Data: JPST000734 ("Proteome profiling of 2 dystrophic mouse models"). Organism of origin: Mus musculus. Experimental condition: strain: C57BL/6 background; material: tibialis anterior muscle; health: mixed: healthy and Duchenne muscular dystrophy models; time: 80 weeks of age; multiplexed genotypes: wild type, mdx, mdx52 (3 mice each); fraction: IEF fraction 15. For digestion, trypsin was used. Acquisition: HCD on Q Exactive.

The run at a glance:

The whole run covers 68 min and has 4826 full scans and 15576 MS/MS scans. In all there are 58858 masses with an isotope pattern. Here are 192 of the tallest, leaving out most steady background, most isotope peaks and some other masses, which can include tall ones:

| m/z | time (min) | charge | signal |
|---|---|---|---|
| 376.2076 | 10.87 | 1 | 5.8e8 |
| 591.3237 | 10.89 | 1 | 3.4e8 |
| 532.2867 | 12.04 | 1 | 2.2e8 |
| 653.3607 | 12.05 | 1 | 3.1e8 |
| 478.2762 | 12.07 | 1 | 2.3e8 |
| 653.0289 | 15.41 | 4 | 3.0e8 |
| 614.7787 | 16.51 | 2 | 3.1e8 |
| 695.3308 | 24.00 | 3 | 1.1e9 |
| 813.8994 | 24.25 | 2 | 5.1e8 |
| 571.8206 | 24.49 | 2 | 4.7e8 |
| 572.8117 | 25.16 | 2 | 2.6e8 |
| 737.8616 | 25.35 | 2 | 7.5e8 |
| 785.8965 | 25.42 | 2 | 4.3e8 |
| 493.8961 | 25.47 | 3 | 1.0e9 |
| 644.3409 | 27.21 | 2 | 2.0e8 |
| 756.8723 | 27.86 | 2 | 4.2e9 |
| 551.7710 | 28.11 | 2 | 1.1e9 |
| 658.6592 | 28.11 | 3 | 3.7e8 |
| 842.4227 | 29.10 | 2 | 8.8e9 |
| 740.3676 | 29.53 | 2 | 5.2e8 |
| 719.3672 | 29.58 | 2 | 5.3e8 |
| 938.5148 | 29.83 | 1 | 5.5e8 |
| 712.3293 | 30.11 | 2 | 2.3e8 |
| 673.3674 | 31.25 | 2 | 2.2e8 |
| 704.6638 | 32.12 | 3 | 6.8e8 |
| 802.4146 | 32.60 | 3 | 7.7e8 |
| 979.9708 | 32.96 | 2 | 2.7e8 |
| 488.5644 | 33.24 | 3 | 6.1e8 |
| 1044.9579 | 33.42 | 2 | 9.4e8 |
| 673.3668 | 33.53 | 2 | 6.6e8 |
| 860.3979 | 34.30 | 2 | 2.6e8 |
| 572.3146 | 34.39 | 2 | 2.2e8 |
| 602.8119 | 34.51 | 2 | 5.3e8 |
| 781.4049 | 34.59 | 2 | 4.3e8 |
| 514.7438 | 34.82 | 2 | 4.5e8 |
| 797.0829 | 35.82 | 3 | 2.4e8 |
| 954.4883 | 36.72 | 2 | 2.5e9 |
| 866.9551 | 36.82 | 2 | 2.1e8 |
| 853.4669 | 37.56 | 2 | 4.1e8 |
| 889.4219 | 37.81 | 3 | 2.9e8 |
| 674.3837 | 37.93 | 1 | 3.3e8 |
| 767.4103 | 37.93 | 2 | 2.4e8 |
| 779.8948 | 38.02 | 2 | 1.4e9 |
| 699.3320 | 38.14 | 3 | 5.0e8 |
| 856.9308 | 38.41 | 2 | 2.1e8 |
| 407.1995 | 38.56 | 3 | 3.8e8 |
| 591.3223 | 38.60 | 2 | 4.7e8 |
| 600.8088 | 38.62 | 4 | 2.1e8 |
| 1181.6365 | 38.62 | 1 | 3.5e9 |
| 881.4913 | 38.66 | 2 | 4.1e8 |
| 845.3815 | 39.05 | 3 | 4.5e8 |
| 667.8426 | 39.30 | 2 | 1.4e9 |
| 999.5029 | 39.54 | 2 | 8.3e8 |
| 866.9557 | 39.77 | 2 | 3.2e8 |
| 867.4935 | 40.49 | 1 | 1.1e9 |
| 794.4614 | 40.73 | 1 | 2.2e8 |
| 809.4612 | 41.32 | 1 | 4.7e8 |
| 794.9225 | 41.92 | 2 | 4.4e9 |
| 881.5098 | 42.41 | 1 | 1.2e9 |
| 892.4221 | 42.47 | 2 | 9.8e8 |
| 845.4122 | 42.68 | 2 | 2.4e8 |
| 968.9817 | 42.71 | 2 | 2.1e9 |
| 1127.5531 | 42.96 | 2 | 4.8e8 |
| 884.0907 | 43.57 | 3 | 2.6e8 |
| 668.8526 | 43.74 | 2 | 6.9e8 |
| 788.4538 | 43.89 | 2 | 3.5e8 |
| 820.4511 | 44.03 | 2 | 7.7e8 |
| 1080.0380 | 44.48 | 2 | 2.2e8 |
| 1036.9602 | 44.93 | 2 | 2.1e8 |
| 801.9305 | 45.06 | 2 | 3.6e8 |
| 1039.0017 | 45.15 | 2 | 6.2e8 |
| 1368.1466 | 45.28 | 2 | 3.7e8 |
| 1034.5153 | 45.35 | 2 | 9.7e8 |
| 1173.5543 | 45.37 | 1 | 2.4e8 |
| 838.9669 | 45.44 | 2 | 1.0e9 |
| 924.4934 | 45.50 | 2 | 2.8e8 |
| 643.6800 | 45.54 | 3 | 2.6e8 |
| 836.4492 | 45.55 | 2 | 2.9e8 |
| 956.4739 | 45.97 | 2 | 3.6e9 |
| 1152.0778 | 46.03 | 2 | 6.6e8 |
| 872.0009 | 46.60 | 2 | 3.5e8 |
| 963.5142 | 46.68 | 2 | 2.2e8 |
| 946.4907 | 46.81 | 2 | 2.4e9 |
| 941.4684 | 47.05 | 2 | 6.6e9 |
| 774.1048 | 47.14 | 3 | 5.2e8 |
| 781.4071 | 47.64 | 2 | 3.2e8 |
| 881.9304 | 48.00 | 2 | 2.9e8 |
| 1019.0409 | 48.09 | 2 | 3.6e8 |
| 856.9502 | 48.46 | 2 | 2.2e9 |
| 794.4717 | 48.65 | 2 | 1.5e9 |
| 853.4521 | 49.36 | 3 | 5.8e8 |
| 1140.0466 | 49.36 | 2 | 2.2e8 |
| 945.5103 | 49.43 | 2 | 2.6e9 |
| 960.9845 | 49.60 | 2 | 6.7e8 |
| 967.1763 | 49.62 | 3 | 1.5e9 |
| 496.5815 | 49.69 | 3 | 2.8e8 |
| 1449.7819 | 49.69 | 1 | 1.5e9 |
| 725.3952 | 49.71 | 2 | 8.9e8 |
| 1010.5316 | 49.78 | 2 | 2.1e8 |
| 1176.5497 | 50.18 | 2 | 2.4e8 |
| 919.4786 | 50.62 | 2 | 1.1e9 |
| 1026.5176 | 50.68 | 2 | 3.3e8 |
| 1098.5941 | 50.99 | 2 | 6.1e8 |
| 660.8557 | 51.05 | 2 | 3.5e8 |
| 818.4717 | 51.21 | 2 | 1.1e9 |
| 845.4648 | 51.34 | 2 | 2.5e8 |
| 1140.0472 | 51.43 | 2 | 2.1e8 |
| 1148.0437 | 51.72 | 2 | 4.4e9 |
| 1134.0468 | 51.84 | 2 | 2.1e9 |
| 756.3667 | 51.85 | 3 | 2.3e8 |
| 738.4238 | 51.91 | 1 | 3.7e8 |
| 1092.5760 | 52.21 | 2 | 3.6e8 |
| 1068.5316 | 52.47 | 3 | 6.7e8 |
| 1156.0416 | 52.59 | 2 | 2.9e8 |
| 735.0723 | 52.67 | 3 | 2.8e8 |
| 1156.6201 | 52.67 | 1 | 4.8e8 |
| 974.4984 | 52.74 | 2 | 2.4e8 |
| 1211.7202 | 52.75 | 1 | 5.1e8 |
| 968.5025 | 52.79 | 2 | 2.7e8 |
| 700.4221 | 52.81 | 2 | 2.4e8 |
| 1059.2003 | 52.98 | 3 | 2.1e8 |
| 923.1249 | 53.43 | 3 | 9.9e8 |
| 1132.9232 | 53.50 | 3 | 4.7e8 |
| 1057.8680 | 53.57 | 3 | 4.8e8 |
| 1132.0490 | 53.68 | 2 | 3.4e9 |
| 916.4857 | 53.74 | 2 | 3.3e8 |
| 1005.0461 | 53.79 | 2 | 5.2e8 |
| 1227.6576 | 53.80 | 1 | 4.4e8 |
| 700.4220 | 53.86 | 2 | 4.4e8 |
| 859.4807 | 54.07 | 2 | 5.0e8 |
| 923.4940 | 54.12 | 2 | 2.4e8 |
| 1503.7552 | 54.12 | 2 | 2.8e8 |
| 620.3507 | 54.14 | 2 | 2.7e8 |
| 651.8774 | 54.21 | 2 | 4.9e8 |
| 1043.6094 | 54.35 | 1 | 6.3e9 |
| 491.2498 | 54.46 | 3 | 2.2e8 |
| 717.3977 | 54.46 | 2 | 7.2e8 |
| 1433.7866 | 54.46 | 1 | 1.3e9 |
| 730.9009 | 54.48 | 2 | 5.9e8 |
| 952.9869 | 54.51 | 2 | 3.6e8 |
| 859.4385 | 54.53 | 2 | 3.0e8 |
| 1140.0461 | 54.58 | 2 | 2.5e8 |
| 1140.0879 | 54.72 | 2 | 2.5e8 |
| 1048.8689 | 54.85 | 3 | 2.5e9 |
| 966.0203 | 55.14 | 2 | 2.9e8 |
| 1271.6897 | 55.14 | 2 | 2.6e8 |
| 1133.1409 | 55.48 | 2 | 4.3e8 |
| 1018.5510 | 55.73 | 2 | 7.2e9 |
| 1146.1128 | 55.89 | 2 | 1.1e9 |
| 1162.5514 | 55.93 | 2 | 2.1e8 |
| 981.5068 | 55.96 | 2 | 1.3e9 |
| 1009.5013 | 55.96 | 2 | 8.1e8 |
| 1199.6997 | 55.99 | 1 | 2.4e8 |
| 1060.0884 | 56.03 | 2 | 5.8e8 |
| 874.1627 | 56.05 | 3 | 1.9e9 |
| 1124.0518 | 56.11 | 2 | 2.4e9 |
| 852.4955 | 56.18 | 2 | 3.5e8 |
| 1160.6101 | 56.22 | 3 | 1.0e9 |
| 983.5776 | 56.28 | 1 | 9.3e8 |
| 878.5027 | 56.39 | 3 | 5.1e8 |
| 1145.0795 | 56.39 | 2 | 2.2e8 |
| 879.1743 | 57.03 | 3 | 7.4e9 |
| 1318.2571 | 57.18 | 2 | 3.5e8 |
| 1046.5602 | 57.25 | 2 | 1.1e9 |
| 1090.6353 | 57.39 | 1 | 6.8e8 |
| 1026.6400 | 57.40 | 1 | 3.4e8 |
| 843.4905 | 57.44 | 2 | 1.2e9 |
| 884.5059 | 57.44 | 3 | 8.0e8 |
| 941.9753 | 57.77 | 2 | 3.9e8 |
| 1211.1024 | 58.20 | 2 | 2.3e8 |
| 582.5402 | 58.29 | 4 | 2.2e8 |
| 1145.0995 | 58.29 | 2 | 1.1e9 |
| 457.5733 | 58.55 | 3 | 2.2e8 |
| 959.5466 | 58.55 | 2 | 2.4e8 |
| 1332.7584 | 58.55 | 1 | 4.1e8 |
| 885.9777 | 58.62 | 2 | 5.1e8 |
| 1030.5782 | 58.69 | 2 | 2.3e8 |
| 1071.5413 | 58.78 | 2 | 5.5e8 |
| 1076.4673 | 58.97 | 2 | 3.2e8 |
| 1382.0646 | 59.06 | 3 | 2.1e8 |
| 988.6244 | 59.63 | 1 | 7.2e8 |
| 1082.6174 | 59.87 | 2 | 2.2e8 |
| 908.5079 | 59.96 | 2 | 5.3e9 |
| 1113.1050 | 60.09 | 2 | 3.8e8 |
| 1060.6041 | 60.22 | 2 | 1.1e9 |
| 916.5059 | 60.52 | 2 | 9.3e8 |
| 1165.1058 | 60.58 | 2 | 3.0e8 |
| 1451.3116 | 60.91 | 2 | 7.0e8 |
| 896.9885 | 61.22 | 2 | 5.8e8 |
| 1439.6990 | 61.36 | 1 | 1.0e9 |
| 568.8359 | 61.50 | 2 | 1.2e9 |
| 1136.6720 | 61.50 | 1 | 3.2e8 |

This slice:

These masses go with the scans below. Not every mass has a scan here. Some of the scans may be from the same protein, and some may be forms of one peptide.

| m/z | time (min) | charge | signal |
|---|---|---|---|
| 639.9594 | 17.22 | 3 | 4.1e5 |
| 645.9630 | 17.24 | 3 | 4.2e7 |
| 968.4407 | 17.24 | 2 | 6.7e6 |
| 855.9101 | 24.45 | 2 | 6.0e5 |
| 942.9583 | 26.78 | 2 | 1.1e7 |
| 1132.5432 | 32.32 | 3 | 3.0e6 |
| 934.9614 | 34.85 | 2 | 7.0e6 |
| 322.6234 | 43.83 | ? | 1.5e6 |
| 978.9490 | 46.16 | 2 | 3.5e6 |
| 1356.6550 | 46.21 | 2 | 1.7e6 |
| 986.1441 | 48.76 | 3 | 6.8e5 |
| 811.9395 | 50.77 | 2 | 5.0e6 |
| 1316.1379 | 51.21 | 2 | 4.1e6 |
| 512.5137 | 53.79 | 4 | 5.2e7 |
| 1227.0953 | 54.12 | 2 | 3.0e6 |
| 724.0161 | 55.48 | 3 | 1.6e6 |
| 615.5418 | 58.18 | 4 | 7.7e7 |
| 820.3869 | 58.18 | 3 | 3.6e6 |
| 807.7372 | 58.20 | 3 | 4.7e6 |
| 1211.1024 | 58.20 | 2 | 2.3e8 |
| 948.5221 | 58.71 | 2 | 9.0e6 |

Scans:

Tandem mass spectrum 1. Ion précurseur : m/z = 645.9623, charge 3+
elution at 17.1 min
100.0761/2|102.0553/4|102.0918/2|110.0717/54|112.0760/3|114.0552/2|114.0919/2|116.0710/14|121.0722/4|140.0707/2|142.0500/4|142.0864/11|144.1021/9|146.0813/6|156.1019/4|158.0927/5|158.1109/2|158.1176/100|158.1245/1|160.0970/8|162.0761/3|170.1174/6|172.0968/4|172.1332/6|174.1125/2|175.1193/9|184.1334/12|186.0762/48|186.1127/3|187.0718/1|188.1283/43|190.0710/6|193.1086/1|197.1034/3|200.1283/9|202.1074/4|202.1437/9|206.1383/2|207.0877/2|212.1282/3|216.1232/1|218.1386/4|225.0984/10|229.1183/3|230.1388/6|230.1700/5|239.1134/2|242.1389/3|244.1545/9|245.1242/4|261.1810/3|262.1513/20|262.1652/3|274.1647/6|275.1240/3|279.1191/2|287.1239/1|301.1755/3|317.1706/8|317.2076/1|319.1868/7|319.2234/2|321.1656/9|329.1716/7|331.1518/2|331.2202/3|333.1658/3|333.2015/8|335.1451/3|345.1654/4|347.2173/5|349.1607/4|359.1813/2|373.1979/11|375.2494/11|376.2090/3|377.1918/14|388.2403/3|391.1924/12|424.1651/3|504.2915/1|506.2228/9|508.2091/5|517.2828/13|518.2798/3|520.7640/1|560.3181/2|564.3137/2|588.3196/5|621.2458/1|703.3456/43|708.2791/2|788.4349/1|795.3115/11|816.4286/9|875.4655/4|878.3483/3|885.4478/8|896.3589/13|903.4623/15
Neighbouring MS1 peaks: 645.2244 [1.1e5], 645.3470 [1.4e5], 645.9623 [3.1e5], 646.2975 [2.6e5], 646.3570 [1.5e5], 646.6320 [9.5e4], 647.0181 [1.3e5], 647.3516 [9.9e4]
Hits:
1. [+229.1629]-TGEADLSHTSSDDESR, 0.99
Annotated peaks: 102.0553: imm. E; 110.0717: imm. H; 158.0927: y1-NH3; 175.1193: y1; 230.1700: cleaved tag; 245.1242: y2-NH3; 262.1513: y2; 331.2202: b1; 388.2403: b2; 391.1924: y3; 506.2228: y4; 508.2091: y9-H2O 2+; 517.2828: b3; 520.7640: b8 2+; 588.3196: b4; 621.2458: y5; 703.3456: b5; 708.2791: y6; 788.4349: a6; 795.3115: y7; 816.4286: b6; 875.4655: a7; 878.3483: y8-H2O; 885.4478: b7-H2O; 896.3589: y8; 903.4623: b7

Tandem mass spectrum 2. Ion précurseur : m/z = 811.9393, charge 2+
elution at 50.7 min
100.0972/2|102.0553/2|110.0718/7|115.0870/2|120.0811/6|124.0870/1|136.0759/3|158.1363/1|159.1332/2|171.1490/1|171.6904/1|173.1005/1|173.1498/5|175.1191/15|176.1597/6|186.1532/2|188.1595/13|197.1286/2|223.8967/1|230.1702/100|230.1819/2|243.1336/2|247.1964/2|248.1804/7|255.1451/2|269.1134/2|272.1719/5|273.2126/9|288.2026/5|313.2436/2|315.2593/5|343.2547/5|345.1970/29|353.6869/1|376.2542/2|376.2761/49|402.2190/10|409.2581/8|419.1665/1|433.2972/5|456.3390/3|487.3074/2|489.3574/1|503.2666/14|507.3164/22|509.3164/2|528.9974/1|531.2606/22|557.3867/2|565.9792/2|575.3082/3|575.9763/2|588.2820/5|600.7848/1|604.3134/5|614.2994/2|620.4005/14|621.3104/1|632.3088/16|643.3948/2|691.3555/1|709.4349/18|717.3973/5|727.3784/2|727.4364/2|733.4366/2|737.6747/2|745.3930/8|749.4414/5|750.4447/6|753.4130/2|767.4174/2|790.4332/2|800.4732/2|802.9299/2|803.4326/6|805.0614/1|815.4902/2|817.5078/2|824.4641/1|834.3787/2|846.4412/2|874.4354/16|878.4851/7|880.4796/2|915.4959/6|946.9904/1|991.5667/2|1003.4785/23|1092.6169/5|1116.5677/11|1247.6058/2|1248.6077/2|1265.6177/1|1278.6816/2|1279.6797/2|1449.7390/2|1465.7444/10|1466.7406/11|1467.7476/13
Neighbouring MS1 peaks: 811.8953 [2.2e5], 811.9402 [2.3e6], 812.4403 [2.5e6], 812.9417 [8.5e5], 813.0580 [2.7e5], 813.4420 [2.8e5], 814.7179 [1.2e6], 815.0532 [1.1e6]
Hits:
1. [+229.1629]-DGETLEELMK[+229.1629], 0.99
Annotated peaks: 102.0553: imm. E; 230.1702: cleaved tag; 243.1336: LE internal; 345.1970: b1; 376.2761: y1; 402.2190: b2; 503.2666: a3; 507.3164: y2; 531.2606: b3; 604.3134: a4; 614.2994: b4-H2O; 620.4005: y3; 632.3088: b4; 717.3973: a5; 727.3784: b5-H2O; 745.3930: b5; 749.4414: y4; 802.9299: parent-H2O 2+; 803.4326: parent-NH3 2+; 846.4412: a6; 874.4354: b6; 878.4851: y5; 991.5667: y6; 1003.4785: b7; 1092.6169: y7; 1116.5677: b8; 1247.6058: b9; 1248.6077: b9 13C; 1278.6816: y9; 1279.6797: y9 13C
Probable second peptide in the scan: [+229.1629]-LLTQDDGPALVPR (2+, m/z 812.47): 175.1191: y1; 272.1719: y2; 456.3390: b2; 557.3867: b3; 709.4349: y7; 800.4732: b5; 824.4641: y8; 915.4959: b6

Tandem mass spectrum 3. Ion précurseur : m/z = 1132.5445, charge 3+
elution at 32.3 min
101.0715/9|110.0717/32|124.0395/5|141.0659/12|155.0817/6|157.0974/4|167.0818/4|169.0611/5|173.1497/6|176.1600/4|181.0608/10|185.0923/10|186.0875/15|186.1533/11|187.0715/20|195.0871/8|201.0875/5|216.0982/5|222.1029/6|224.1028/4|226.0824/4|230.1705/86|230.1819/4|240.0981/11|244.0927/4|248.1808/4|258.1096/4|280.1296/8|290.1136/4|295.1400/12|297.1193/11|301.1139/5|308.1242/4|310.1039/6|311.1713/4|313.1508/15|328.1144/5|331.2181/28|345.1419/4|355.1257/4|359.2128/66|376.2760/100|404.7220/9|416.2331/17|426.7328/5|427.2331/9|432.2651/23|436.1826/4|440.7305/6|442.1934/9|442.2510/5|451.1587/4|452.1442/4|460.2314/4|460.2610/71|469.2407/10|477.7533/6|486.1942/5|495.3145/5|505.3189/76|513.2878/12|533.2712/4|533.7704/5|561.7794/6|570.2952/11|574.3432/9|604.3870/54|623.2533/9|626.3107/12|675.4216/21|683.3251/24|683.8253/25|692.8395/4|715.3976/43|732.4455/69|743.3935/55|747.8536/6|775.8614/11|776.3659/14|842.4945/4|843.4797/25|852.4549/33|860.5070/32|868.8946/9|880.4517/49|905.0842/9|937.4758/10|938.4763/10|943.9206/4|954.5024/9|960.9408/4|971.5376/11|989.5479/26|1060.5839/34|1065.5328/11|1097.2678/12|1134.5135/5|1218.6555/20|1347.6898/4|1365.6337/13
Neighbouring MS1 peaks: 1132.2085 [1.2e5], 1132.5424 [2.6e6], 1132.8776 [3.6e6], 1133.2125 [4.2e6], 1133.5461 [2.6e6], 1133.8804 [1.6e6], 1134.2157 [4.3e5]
Hits:
1. [+229.1629]-ETPWHGQGQDQ[+0.9840]GQGPSQESAAEQGAVEK[+229.1629], 0.55
2. [+229.1629]-ETPWHGQGQDQGQ[+0.9840]GPSQESAAEQGAVEK[+229.1629], 0.35
Too few site-determining ions to place the modification firmly.
Annotated peaks, assuming the first: 101.0715: imm. Q; 110.0717: imm. H; 155.0817: GP internal; 157.0974: PS-CO internal; 167.0818: PS-H2O internal; 185.0923: PS internal; 186.0875: GQ internal; 187.0715: Q[+0.9840]G internal; 195.0871: HG internal; 201.0875: AE internal; 216.0982: SQ internal; 230.1705: cleaved tag; 240.0981: QE-H2O internal; 244.0927: QD internal; 258.1096: QE internal; 295.1400: PSQ-H2O internal; 301.1139: GQD internal; 313.1508: PSQ internal; 331.2181: a1; 345.1419: SQE internal; 359.2128: b1; 376.2760: y1; 432.2651: a2; 440.7305: b5 2+; 442.1934: PSQE internal; 442.2510: b2-H2O; 460.2314: b6-H2O 2+; 460.2610: b2; 469.2407: b6 2+; 505.3189: y2; 533.2712: b7 2+; 533.7704: b7 2+ 13C; 561.7794: b8 2+; 604.3870: y3; 675.4216: y4; 683.3251: b10 2+; 683.8253: b10 2+ 13C; 715.3976: a4; 732.4455: y5; 743.3935: b4; 842.4945: y6-H2O; 843.4797: y6-NH3; 852.4549: a5; 860.5070: y6; 868.8946: b14 2+; 880.4517: b5; 937.4758: b6; 938.4763: b6 13C; 960.9408: b16 2+; 971.5376: y7-H2O; 989.5479: y7; 1060.5839: y8; 1065.5328: b7; 1218.6555: y10; 1347.6898: y11; 1365.6337: b10

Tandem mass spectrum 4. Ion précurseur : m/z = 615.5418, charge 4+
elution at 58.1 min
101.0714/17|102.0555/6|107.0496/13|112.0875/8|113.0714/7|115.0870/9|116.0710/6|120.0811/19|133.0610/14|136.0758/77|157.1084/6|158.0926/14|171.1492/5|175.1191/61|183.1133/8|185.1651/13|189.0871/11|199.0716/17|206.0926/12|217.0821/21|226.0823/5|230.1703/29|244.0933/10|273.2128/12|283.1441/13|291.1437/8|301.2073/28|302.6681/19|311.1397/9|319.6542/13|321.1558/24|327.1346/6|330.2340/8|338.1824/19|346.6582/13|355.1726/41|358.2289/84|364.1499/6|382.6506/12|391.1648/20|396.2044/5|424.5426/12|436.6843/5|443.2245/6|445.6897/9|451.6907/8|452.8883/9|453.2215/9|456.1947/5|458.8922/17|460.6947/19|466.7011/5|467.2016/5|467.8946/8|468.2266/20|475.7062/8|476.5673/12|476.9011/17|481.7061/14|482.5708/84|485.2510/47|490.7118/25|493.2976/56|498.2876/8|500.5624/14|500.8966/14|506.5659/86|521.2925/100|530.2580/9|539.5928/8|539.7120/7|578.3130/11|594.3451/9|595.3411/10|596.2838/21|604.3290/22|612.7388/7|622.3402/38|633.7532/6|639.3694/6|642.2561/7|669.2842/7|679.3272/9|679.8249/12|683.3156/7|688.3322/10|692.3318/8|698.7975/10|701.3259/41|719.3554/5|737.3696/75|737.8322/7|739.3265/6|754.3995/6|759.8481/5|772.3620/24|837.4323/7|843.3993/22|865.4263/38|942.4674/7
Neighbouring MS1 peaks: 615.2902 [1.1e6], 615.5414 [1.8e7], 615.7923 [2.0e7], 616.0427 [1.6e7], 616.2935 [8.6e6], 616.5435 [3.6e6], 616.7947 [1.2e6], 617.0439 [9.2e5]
Hits:
1. [+229.1629]-AGYTDQVVIGMDVAASEFYR with a calcium ion in place of two protons (+37.947 Da) (unlocalised), 0.90
Annotated peaks: 101.0714: imm. Q; 102.0555: imm. E; 112.0875: imm. R-NH3; 120.0811: imm. F; 136.0758: imm. Y; 157.1084: y1-H2O; 158.0926: y1-NH3; 175.1191: y1; 189.0871: TD-CO internal; 199.0716: TD-H2O internal; 217.0821: TD internal; 230.1703: cleaved tag; 244.0933: DQ internal; 273.2128: a1; 283.1441: FY-CO internal; 301.2073: b1; 311.1397: FY internal; 321.1558: y2-NH3; 330.2340: a2; 338.1824: y2; 358.2289: b2; 364.1499: SEF internal; 468.2266: y3-NH3; 485.2510: y3; 493.2976: a3; 521.2925: b3; 539.7120: y9-NH3 2+; 594.3451: a4; 596.2838: y4-H2O; 604.3290: b4-H2O; 622.3402: b4; 642.2561: y11 2+; 683.3156: y5-H2O; 698.7975: y12 2+; 701.3259: y5; 719.3554: b5-H2O; 737.3696: b5; 739.3265: y13-H2O 2+; 772.3620: y6; 837.4323: a6; 843.3993: y7; 865.4263: b6; 942.4674: y8

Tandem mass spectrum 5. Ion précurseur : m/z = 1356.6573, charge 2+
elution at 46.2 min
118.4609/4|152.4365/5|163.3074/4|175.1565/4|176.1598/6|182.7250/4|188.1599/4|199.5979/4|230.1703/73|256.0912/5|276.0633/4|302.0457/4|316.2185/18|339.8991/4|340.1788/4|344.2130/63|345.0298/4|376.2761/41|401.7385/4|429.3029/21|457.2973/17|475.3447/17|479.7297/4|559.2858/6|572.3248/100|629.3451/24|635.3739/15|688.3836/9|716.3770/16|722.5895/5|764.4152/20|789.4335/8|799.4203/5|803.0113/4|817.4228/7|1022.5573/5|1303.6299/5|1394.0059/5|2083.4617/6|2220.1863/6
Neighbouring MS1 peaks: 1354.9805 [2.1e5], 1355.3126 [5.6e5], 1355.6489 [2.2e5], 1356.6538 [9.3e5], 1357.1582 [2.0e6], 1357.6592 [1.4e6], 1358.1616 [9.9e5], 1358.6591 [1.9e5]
Hits:
1. [+229.1629]-NIDGSTPLC[+57.0215]DAC[+57.0215]ASGSIEC[+57.0215]VK[+229.1629], 0.99
Annotated peaks: 230.1703: cleaved tag; 276.0633: C[+57.0215]D internal; 316.2185: a1; 344.2130: b1; 376.2761: y1; 429.3029: a2; 457.2973: b2; 475.3447: y2; 572.3248: b3; 629.3451: b4; 635.3739: y3; 688.3836: a5; 716.3770: b5; 764.4152: y4; 789.4335: a6; 799.4203: b6-H2O; 817.4228: b6

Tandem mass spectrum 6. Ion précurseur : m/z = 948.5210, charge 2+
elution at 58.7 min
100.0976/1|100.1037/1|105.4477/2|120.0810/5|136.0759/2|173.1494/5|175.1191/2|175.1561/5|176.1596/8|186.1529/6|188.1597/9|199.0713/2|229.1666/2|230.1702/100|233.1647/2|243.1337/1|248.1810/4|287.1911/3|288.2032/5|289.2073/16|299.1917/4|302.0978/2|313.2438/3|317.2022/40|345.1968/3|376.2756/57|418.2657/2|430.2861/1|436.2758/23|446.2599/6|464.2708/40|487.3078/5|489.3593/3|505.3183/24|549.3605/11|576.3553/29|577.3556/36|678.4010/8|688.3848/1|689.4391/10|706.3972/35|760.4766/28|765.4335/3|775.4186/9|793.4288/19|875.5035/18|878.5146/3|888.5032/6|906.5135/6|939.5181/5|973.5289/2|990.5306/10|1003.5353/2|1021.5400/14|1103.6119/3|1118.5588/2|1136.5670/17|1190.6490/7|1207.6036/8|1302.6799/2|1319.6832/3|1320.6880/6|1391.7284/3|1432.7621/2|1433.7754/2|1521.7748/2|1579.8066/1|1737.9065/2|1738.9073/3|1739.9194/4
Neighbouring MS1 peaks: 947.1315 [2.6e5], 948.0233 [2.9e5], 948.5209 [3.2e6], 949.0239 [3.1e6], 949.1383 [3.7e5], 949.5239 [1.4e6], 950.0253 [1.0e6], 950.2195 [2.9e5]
Hits:
1. [+229.1629]-SFLESIDDALAEK[+229.1629], 0.99
Annotated peaks: 120.0810: imm. F; 230.1702: cleaved tag; 243.1337: LE internal; 289.2073: a1; 302.0978: DDA internal; 317.2022: b1; 376.2756: y1; 436.2758: a2; 446.2599: b2-H2O; 464.2708: b2; 487.3078: y2-H2O; 505.3183: y2; 549.3605: a3; 576.3553: y3; 577.3556: b3; 678.4010: a4; 688.3848: b4-H2O; 689.4391: y4; 706.3972: b4; 760.4766: y5; 765.4335: a5; 775.4186: b5-H2O; 793.4288: b5; 875.5035: y6; 878.5146: a6; 888.5032: b6-H2O; 906.5135: b6; 939.5181: parent-H2O 2+; 990.5306: y7; 1003.5353: b7-H2O; 1021.5400: b7; 1103.6119: y8; 1118.5588: b8-H2O; 1136.5670: b8; 1190.6490: y9; 1207.6036: b9; 1302.6799: b10-H2O; 1319.6832: y10; 1320.6880: b10; 1391.7284: b11; 1432.7621: y11; 1433.7754: y11 13C

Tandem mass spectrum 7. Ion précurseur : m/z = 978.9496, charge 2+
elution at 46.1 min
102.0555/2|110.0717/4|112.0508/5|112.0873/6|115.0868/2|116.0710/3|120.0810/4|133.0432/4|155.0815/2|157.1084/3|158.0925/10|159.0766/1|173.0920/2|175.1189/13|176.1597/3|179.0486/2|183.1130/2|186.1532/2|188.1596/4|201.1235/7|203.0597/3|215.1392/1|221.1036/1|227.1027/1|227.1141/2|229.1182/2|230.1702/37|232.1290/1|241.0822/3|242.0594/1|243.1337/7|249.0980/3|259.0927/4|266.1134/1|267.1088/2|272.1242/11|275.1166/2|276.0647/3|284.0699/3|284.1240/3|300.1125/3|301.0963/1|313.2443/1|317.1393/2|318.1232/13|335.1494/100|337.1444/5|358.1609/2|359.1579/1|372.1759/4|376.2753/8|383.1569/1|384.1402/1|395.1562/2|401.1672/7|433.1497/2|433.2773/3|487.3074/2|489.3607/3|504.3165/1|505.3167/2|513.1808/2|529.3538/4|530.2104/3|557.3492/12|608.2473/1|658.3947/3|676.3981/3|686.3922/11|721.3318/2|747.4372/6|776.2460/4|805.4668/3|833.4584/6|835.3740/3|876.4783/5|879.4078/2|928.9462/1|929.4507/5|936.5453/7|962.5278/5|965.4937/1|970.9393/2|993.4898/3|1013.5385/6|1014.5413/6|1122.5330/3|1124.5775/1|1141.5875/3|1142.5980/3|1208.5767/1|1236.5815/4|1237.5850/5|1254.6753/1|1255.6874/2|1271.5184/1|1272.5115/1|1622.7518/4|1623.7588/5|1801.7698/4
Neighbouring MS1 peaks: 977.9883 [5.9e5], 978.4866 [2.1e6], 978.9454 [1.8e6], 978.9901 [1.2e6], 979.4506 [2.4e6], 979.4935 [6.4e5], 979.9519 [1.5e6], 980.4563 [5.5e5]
Hits:
1. [+229.1629]-VK[+100.0160]EFC[+57.0215]ENLSADC[+57.0215]R, 0.90
Annotated peaks: 102.0555: imm. E; 112.0873: imm. R-NH3; 120.0810: imm. F; 133.0432: imm. C(cam); 157.1084: y1-H2O; 158.0925: y1-NH3; 159.0766: SA internal; 175.1189: y1; 183.1130: LS-H2O internal; 201.1235: LS internal; 230.1702: cleaved tag; 276.0647: DC[+57.0215] internal; 317.1393: y2-H2O; 318.1232: y2-NH3; 335.1494: y2; 358.1609: K[+100.0160]E internal; 433.1497: y3-NH3; 529.3538: a2; 557.3492: b2; 608.2473: y5; 658.3947: a3; 686.3922: b3; 721.3318: y6; 805.4668: a4; 833.4584: b4; 835.3740: y7; 965.4937: a5; 993.4898: b5; 1122.5330: b6; 1208.5767: a7; 1236.5815: b7; 1237.5850: b7 13C; 1271.5184: y10; 1272.5115: y10 13C; 1622.7518: b11; 1623.7588: b11 13C

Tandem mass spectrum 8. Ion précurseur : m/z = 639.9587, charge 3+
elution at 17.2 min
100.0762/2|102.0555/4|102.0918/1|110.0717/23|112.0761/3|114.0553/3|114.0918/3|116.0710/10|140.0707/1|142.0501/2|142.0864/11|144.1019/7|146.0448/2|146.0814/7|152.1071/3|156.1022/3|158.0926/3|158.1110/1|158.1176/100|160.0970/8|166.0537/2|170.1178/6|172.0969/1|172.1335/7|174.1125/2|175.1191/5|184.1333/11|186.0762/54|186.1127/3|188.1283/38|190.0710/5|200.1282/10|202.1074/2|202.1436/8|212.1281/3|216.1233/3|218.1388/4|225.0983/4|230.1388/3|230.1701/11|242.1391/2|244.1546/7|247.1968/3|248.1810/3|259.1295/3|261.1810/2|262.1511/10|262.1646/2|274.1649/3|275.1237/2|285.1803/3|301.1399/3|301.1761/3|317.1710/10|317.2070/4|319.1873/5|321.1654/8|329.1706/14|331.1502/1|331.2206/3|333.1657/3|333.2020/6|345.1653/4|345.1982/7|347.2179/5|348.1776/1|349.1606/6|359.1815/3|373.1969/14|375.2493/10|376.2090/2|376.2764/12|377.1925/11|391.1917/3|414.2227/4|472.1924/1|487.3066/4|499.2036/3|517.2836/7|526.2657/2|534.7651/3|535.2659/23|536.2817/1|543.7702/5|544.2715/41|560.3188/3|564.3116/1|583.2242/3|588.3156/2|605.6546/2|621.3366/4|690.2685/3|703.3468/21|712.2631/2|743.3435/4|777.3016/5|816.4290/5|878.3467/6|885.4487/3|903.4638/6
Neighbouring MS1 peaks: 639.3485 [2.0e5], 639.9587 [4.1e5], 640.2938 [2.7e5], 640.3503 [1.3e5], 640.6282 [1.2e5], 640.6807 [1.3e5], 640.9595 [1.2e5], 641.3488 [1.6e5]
Hits:
1. [+229.1629]-TGEADLSHTSSD[-18.0106]DESR, 0.15
2. [+229.1629]-TGEADLSHTSSDD[-18.0106]ESR, 0.15
3. [+229.1629]-TGEADLSHTSS[-18.0106]DDESR, 0.05
Too few site-determining ions to place the modification firmly.
Annotated peaks, assuming the first: 102.0555: imm. E; 110.0717: imm. H; 158.0926: y1-NH3; 175.1191: y1; 230.1701: cleaved tag; 262.1511: y2; 331.2206: b1; 391.1917: y3; 499.2036: y9-H2O 2+; 517.2836: b3; 588.3156: b4; 690.2685: y6; 703.3468: b5; 777.3016: y7; 816.4290: b6; 878.3467: y8; 885.4487: b7-H2O; 903.4638: b7

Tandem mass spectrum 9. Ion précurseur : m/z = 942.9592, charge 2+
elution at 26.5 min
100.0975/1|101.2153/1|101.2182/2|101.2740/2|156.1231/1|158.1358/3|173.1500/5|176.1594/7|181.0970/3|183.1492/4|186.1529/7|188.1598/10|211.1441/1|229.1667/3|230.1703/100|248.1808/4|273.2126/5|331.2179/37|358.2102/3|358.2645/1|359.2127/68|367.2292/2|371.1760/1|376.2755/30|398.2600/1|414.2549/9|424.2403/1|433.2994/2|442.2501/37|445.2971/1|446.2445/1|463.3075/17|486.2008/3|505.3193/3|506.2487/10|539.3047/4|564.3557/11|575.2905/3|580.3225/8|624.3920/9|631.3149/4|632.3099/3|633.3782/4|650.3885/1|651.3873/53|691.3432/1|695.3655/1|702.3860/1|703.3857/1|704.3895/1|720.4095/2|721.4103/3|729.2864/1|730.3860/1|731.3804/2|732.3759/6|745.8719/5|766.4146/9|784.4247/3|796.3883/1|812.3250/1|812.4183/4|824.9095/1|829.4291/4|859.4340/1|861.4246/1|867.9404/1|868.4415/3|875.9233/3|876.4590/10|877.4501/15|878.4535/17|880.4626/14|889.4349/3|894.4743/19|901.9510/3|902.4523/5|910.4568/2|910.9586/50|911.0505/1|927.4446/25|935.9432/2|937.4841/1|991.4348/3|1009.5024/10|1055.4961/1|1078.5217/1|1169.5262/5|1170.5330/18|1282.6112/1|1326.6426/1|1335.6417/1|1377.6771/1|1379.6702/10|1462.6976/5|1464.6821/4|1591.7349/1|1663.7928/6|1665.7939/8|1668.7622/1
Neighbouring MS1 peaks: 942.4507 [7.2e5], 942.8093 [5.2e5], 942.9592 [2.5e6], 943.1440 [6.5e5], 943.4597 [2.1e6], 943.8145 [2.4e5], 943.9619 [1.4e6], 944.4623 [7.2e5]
Hits:
1. [+229.1629]-EM[+15.9949]PLC[+57.0215]DQDSTSK[+229.1629], 0.99
Annotated peaks: 230.1703: cleaved tag; 331.2179: a1; 358.2645: y1-H2O; 359.2127: b1; 371.1760: PLC[+57.0215] internal; 376.2755: y1; 442.2501: b2-CH4SO; 445.2971: y2-H2O; 463.3075: y2; 486.2008: PLC[+57.0215]D internal; 506.2487: b2; 539.3047: b3-CH4SO; 564.3557: y3; 633.3782: y4-H2O; 651.3873: y4; 729.2864: PLC[+57.0215]DQD internal; 766.4146: y5; 812.4183: b5-CH4SO; 876.4590: y6-H2O; 877.4501: y6-NH3; 878.4535: y6-NH3 13C; 894.4743: y6; 910.9586: parent-CH4SO 2+; 927.4446: b6-CH4SO; 991.4348: b6; 1009.5024: y7; 1055.4961: b7-CH4SO; 1169.5262: y8; 1170.5330: b8-CH4SO; 1282.6112: y9; 1379.6702: y10; 1462.6976: y11-CH4SO

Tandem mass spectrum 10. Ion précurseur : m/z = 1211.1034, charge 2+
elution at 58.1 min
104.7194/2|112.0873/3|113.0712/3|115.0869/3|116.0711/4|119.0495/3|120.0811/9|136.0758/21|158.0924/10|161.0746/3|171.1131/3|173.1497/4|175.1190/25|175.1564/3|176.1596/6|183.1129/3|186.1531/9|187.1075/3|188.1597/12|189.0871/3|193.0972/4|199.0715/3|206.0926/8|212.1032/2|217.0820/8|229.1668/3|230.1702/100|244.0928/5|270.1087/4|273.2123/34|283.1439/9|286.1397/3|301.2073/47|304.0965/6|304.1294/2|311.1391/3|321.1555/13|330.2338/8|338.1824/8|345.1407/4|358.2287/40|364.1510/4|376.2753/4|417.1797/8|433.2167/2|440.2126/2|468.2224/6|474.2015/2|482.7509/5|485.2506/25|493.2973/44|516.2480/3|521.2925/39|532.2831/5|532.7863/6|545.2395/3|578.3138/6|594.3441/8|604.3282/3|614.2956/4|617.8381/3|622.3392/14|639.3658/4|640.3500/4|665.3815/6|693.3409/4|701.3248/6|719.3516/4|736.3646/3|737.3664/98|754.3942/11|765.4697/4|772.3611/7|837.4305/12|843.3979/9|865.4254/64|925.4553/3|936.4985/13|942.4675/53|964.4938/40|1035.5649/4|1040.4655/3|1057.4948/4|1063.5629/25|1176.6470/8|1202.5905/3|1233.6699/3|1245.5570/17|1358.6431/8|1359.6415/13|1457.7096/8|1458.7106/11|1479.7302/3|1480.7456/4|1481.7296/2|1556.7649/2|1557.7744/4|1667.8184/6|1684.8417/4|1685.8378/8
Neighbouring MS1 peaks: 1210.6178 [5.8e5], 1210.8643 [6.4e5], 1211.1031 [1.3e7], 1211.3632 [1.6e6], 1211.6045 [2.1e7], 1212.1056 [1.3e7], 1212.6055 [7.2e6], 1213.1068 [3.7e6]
Compared with scan 4, the neutral mass is about 37.95 Da lighter. The peaks in common include that scan's b6, y1, y2, y3, y5, y6, y7 and y8.
Hits:
1. [+229.1629]-AGYTDQVVIGMDVAASEFYR, 0.99
Annotated peaks: 112.0873: imm. R-NH3; 120.0811: imm. F; 136.0758: imm. Y; 158.0924: y1-NH3; 171.1131: IG internal; 175.1190: y1; 189.0871: TD-CO internal; 199.0715: TD-H2O internal; 217.0820: TD internal; 230.1702: cleaved tag; 244.0928: DQ internal; 273.2123: a1; 283.1439: FY-CO internal; 286.1397: DVA internal; 301.2073: b1; 304.0965: GMD internal; 311.1391: FY internal; 321.1555: y2-NH3; 330.2338: a2; 338.1824: y2; 345.1407: TDQ internal; 358.2287: b2; 364.1510: SEF internal; 417.1797: IGMD internal; 468.2224: y3-NH3; 485.2506: y3; 493.2973: a3; 521.2925: b3; 594.3441: a4; 604.3282: b4-H2O; 614.2956: y4; 622.3392: b4; 701.3248: y5; 719.3516: b5-H2O; 737.3664: b5; 772.3611: y6; 837.4305: a6; 843.3979: y7; 865.4254: b6; 936.4985: a7; 942.4675: y8; 964.4938: b7; 1035.5649: a8; 1040.4655: y9-NH3; 1057.4948: y9; 1063.5629: b8; 1176.6470: b9; 1202.5905: parent-NH3 2+; 1233.6699: b10; 1245.5570: y11; 1358.6431: y12; 1359.6415: y12 13C; 1457.7096: y13; 1458.7106: y13 13C; 1479.7302: b12; 1480.7456: b12 13C; 1556.7649: y14; 1557.7744: y14 13C; 1667.8184: y15-NH3; 1684.8417: y15

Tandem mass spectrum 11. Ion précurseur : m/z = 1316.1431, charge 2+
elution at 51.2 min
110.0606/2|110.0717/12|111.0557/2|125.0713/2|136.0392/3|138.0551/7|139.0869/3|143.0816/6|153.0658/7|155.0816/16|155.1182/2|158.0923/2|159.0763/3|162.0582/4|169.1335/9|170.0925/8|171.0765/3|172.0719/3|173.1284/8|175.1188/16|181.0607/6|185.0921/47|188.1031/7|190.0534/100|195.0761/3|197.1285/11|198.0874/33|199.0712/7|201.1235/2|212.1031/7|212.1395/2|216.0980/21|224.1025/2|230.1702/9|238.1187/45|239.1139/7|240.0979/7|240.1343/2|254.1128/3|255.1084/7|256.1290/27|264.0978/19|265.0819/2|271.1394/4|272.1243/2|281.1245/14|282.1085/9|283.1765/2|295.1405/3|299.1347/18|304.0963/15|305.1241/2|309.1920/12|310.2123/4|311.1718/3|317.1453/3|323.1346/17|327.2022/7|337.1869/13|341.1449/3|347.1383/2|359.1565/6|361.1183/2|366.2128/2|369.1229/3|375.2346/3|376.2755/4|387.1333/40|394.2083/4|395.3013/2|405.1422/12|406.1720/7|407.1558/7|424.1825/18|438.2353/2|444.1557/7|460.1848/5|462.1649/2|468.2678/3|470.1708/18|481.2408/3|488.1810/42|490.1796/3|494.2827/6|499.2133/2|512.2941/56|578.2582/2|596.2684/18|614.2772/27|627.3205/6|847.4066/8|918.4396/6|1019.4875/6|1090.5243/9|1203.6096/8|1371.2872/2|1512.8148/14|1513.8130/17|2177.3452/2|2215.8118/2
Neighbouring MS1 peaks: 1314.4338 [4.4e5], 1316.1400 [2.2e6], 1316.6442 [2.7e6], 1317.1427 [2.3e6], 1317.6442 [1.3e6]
Hits:
1. [+42.0106]-M[+15.9949]NTTPGTVGSDPVILATAGYDHTVR, 0.99
Annotated peaks: 110.0717: imm. H; 158.0923: y1-NH3; 162.0582: a1; 175.1188: y1; 190.0534: b1; 238.1187: TPG-H2O internal; 240.0979: b2-CH4SO; 256.1290: TPG internal; 299.1347: NTT-H2O internal; 304.0963: b2; 310.2123: PVI internal; 317.1453: NTT internal; 341.1449: b3-CH4SO; 359.1565: VGSD internal; 375.2346: y3; 387.1333: b3-H2O; 405.1422: b3; 407.1558: AGYD internal; 488.1810: b4-H2O; 494.2827: y4-H2O; 512.2941: y4; 596.2684: b6-CH4SO; 627.3205: y5; 847.4066: y7; 918.4396: y8; 1019.4875: y9; 1090.5243: y10; 1203.6096: y11; 1512.8148: y14; 1513.8130: y14 13C

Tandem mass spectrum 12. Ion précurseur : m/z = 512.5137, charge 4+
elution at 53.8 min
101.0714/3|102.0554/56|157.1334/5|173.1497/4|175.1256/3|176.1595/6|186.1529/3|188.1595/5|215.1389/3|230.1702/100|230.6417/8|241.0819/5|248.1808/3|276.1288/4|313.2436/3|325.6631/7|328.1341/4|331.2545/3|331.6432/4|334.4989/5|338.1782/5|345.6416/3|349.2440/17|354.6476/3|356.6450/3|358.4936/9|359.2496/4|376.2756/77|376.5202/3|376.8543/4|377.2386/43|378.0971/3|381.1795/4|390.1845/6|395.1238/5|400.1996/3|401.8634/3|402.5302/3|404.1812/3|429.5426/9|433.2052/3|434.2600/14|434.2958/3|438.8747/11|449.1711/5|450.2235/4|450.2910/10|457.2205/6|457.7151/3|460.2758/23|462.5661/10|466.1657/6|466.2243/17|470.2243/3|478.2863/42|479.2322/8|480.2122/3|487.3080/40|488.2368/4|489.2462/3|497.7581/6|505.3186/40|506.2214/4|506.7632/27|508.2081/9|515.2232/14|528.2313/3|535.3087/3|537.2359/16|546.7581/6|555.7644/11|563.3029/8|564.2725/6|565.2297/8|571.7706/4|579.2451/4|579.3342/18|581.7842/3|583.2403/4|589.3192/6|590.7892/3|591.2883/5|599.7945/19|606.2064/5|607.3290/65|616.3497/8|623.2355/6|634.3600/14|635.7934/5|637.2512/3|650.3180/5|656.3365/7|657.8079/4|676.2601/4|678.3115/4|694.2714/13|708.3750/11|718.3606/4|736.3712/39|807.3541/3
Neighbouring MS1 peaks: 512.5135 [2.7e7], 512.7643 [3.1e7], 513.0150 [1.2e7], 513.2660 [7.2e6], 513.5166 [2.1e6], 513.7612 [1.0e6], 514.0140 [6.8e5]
Hits: unassigned

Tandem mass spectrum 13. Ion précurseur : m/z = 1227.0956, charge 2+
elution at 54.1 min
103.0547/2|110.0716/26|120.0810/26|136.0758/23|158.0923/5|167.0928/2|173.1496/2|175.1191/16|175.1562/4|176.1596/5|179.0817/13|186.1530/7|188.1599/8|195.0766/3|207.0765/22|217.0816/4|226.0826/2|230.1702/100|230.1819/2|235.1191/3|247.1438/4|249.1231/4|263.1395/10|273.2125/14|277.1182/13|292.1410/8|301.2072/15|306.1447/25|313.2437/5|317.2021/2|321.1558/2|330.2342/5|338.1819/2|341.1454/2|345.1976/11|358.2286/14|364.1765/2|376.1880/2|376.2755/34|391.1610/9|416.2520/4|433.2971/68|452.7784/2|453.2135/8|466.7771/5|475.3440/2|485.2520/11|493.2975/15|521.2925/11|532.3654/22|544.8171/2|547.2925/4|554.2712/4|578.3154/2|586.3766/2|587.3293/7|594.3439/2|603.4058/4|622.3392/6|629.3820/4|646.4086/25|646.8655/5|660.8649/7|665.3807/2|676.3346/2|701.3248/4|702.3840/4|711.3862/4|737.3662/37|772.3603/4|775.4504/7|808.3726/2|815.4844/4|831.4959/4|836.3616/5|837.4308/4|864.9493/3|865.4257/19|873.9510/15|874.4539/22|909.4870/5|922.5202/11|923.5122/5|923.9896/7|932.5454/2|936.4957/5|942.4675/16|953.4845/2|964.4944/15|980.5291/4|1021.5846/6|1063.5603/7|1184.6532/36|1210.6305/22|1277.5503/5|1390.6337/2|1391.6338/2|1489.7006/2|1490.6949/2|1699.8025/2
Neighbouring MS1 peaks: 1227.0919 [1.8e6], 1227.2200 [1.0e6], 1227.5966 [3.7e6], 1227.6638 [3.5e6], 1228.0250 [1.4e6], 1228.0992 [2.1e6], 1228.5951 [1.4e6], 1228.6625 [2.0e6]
Compared with scan 10, the neutral mass is about 31.98 Da heavier. Recurring here: scan 10's b7, b8, y1, y2, y3, y5, y6 and y8. Shifted by that mass: scan 10's y11 to 1277.5503, y12 to 1390.6337, y13 to 1489.7006.
Hits:
1. [+229.1629]-AGYTDQVVIGM[+31.9898]DVAASEFYR, 0.90
Annotated peaks: 120.0810: imm. F; 136.0758: imm. Y; 158.0923: y1-NH3; 175.1191: y1; 230.1702: cleaved tag; 273.2125: a1; 301.2072: b1; 321.1558: y2-NH3; 330.2342: a2; 338.1819: y2; 358.2286: b2; 485.2520: y3; 493.2975: a3; 521.2925: b3; 594.3439: a4; 622.3392: b4; 701.3248: y5; 737.3662: b5; 772.3603: y6; 837.4308: a6; 865.4257: b6; 936.4957: a7; 942.4675: y8; 964.4944: b7; 1063.5603: b8; 1277.5503: y11; 1390.6337: y12; 1391.6338: y12 13C; 1489.7006: y13; 1490.6949: y13 13C; 1699.8025: y15-NH3

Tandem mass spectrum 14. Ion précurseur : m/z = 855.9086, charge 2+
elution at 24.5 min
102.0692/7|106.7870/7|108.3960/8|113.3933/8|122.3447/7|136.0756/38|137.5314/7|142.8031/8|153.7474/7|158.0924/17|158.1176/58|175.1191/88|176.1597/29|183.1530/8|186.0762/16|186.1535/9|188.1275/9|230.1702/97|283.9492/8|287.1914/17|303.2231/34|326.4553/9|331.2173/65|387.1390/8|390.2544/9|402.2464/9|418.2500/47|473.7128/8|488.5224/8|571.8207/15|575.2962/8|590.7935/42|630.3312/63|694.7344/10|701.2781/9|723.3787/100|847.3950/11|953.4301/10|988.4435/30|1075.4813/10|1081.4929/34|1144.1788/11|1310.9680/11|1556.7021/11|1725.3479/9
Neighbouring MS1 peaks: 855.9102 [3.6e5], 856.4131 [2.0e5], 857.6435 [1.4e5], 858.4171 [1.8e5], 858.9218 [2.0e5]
Hits:
1. [+229.1629]-TSPDENDSAYQVR, 0.99
Annotated peaks: 136.0756: imm. Y; 158.0924: y1-NH3; 175.1191: y1; 230.1702: cleaved tag; 303.2231: a1; 331.2173: b1; 390.2544: a2; 402.2464: y3; 418.2500: b2; 630.3312: b4; 723.3787: y6; 847.3950: parent-NH3 2+; 988.4435: b7; 1075.4813: b8; 1081.4929: y9

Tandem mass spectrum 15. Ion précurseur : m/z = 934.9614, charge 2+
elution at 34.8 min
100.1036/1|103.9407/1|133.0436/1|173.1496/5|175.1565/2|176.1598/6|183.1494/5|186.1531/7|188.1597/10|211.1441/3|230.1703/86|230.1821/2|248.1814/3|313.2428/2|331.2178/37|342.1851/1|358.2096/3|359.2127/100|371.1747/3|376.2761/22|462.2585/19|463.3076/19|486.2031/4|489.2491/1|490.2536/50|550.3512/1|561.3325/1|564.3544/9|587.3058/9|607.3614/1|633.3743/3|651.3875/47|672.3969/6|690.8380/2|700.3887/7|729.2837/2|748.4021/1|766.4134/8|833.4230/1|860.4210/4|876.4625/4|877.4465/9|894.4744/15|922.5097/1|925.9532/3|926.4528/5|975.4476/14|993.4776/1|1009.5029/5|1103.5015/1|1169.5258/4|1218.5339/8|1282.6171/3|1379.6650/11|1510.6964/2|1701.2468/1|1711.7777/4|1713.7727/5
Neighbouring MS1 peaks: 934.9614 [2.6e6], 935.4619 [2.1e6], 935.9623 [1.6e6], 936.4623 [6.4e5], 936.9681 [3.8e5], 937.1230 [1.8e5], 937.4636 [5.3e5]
Compared with scan 9, the neutral mass is about 16.00 Da lighter. Recurring here: scan 9's y3, y4, y5, y6, y7, y8, y9 and y10. Shifted by that mass: that scan's b2 to 490.2536, b6 to 975.4476.
Hits:
1. [+229.1629]-EMPLC[+57.0215]DQDSTSK[+229.1629], 0.99
Annotated peaks: 133.0436: imm. C(cam); 183.1494: PL-CO internal; 211.1441: PL internal; 230.1703: cleaved tag; 331.2178: a1; 342.1851: MPL internal; 359.2127: b1; 371.1747: PLC[+57.0215] internal; 376.2761: y1; 462.2585: a2; 463.3076: y2; 486.2031: PLC[+57.0215]D internal; 490.2536: b2; 564.3544: y3; 587.3058: b3; 633.3743: y4-H2O; 651.3875: y4; 672.3969: a4; 700.3887: b4; 729.2837: PLC[+57.0215]DQD internal; 748.4021: y5-H2O; 766.4134: y5; 860.4210: b5; 876.4625: y6-H2O; 877.4465: y6-NH3; 894.4744: y6; 925.9532: parent-H2O 2+; 926.4528: parent-NH3 2+; 975.4476: b6; 1009.5029: y7; 1103.5015: b7; 1169.5258: y8; 1218.5339: b8; 1282.6171: y9; 1379.6650: y10; 1510.6964: y11

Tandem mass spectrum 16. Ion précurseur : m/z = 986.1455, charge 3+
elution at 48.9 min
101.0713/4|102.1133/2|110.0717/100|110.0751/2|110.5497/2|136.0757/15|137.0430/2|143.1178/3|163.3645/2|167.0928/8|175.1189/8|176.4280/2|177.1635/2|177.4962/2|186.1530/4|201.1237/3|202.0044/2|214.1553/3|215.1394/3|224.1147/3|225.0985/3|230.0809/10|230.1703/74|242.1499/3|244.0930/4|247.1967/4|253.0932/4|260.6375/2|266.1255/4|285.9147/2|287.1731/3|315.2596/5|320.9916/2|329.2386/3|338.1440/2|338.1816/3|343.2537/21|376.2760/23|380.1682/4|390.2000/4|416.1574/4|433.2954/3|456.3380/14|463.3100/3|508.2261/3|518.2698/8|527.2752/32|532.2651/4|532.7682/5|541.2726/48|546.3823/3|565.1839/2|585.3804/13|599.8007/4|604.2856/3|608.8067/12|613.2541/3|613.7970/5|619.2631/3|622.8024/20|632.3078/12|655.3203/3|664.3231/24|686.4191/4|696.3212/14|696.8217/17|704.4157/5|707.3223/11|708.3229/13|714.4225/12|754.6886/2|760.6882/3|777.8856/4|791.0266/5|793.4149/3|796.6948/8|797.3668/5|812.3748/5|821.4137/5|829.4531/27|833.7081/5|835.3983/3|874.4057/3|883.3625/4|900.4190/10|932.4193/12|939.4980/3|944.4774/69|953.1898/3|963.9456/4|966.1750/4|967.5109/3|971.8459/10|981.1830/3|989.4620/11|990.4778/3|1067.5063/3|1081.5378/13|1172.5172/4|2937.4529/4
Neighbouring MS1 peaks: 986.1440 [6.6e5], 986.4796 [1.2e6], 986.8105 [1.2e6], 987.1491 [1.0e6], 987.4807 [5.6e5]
Hits:
1. [+229.1629]-LLEEDDHYM[+15.9949]INEDQQGGHQLIIT, 0.90
Annotated peaks: 101.0713: imm. Q; 110.0717: imm. H; 136.0757: imm. Y; 214.1553: QL-CO internal; 215.1394: y2-H2O; 225.0985: DH-CO internal; 230.1703: cleaved tag; 242.1499: QL internal; 244.0930: NE internal; 253.0932: DH internal; 266.1255: HQ internal; 315.2596: a1; 343.2537: b1; 380.1682: QGGH internal; 416.1574: DHY internal; 456.3380: b2; 532.2651: b7-H2O 2+; 532.7682: b7-H2O 2+ 13C; 541.2726: b7 2+; 585.3804: b3; 613.7970: b8-H2O 2+; 622.8024: b8 2+; 696.3212: b9 2+; 696.8217: b9 2+ 13C; 714.4225: b4; 829.4531: b5; 874.4057: b12 2+; 944.4774: b6; 1081.5378: b7

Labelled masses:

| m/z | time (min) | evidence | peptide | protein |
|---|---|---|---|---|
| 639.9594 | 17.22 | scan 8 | [+229.1629]-TGEADLSHTSSD[-18.0106]DESR (only a guess) | Obscn, if the peptide is right |
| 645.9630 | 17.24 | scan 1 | [+229.1629]-TGEADLSHTSSDDESR | Obscn |
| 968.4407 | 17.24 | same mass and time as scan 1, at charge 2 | [+229.1629]-TGEADLSHTSSDDESR | Obscn |
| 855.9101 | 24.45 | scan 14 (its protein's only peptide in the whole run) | [+229.1629]-TSPDENDSAYQVR | Prmt7 (rests on one peptide) |
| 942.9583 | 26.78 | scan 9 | [+229.1629]-EM[+15.9949]PLC[+57.0215]DQDSTSK[+229.1629] | Sypl2 |
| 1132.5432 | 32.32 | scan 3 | [+229.1629]-ETPWHGQGQDQ[+0.9840]GQGPSQESAAEQGAVEK[+229.1629] (site uncertain) | Sypl2 |
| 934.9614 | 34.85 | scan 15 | [+229.1629]-EMPLC[+57.0215]DQDSTSK[+229.1629] | Sypl2 |
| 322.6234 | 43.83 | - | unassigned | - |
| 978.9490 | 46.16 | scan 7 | [+229.1629]-VK[+100.0160]EFC[+57.0215]ENLSADC[+57.0215]R | Ppp2r1a |
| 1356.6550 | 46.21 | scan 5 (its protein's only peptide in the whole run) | [+229.1629]-NIDGSTPLC[+57.0215]DAC[+57.0215]ASGSIEC[+57.0215]VK[+229.1629] | Asb13 (rests on one peptide) |
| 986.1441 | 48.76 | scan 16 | [+229.1629]-LLEEDDHYM[+15.9949]INEDQQGGHQLIIT | Obscn |
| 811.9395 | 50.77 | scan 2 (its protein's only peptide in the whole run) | [+229.1629]-DGETLEELMK[+229.1629] | Pls3 (rests on one peptide) |
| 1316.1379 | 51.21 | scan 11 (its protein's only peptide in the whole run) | [+42.0106]-M[+15.9949]NTTPGTVGSDPVILATAGYDHTVR | Mlst8 (rests on one peptide) |
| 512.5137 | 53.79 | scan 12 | unassigned | - |
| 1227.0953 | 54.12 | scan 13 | [+229.1629]-AGYTDQVVIGM[+31.9898]DVAASEFYR | Eno1 |
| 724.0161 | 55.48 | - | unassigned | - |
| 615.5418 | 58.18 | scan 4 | [+229.1629]-AGYTDQVVIGMDVAASEFYR, carrying a calcium ion in place of two protons (+37.947 Da) at an undetermined site | Eno1 |
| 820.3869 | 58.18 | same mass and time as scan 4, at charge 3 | [+229.1629]-AGYTDQVVIGMDVAASEFYR, carrying a calcium ion in place of two protons (+37.947 Da) at an undetermined site | Eno1 |
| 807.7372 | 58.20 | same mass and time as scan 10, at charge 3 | [+229.1629]-AGYTDQVVIGMDVAASEFYR | Eno1 |
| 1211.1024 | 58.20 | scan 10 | [+229.1629]-AGYTDQVVIGMDVAASEFYR | Eno1 |
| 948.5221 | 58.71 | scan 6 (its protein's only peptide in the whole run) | [+229.1629]-SFLESIDDALAEK[+229.1629] | Tab1 (rests on one peptide) |

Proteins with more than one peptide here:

- Scans 1 and 16: 2 peptides of Obscurin (Obscn, A2AAJ9). These scans cover residues 5744-5759 and 6116-6138 of its 8886 residues. Scan 8 may belong here too.
- Scans 3, 9 and 15: 2 peptides of Synaptophysin-like protein 2 (Sypl2, O89104). These scans cover residues 92-103 and 236-263 of its 264 residues.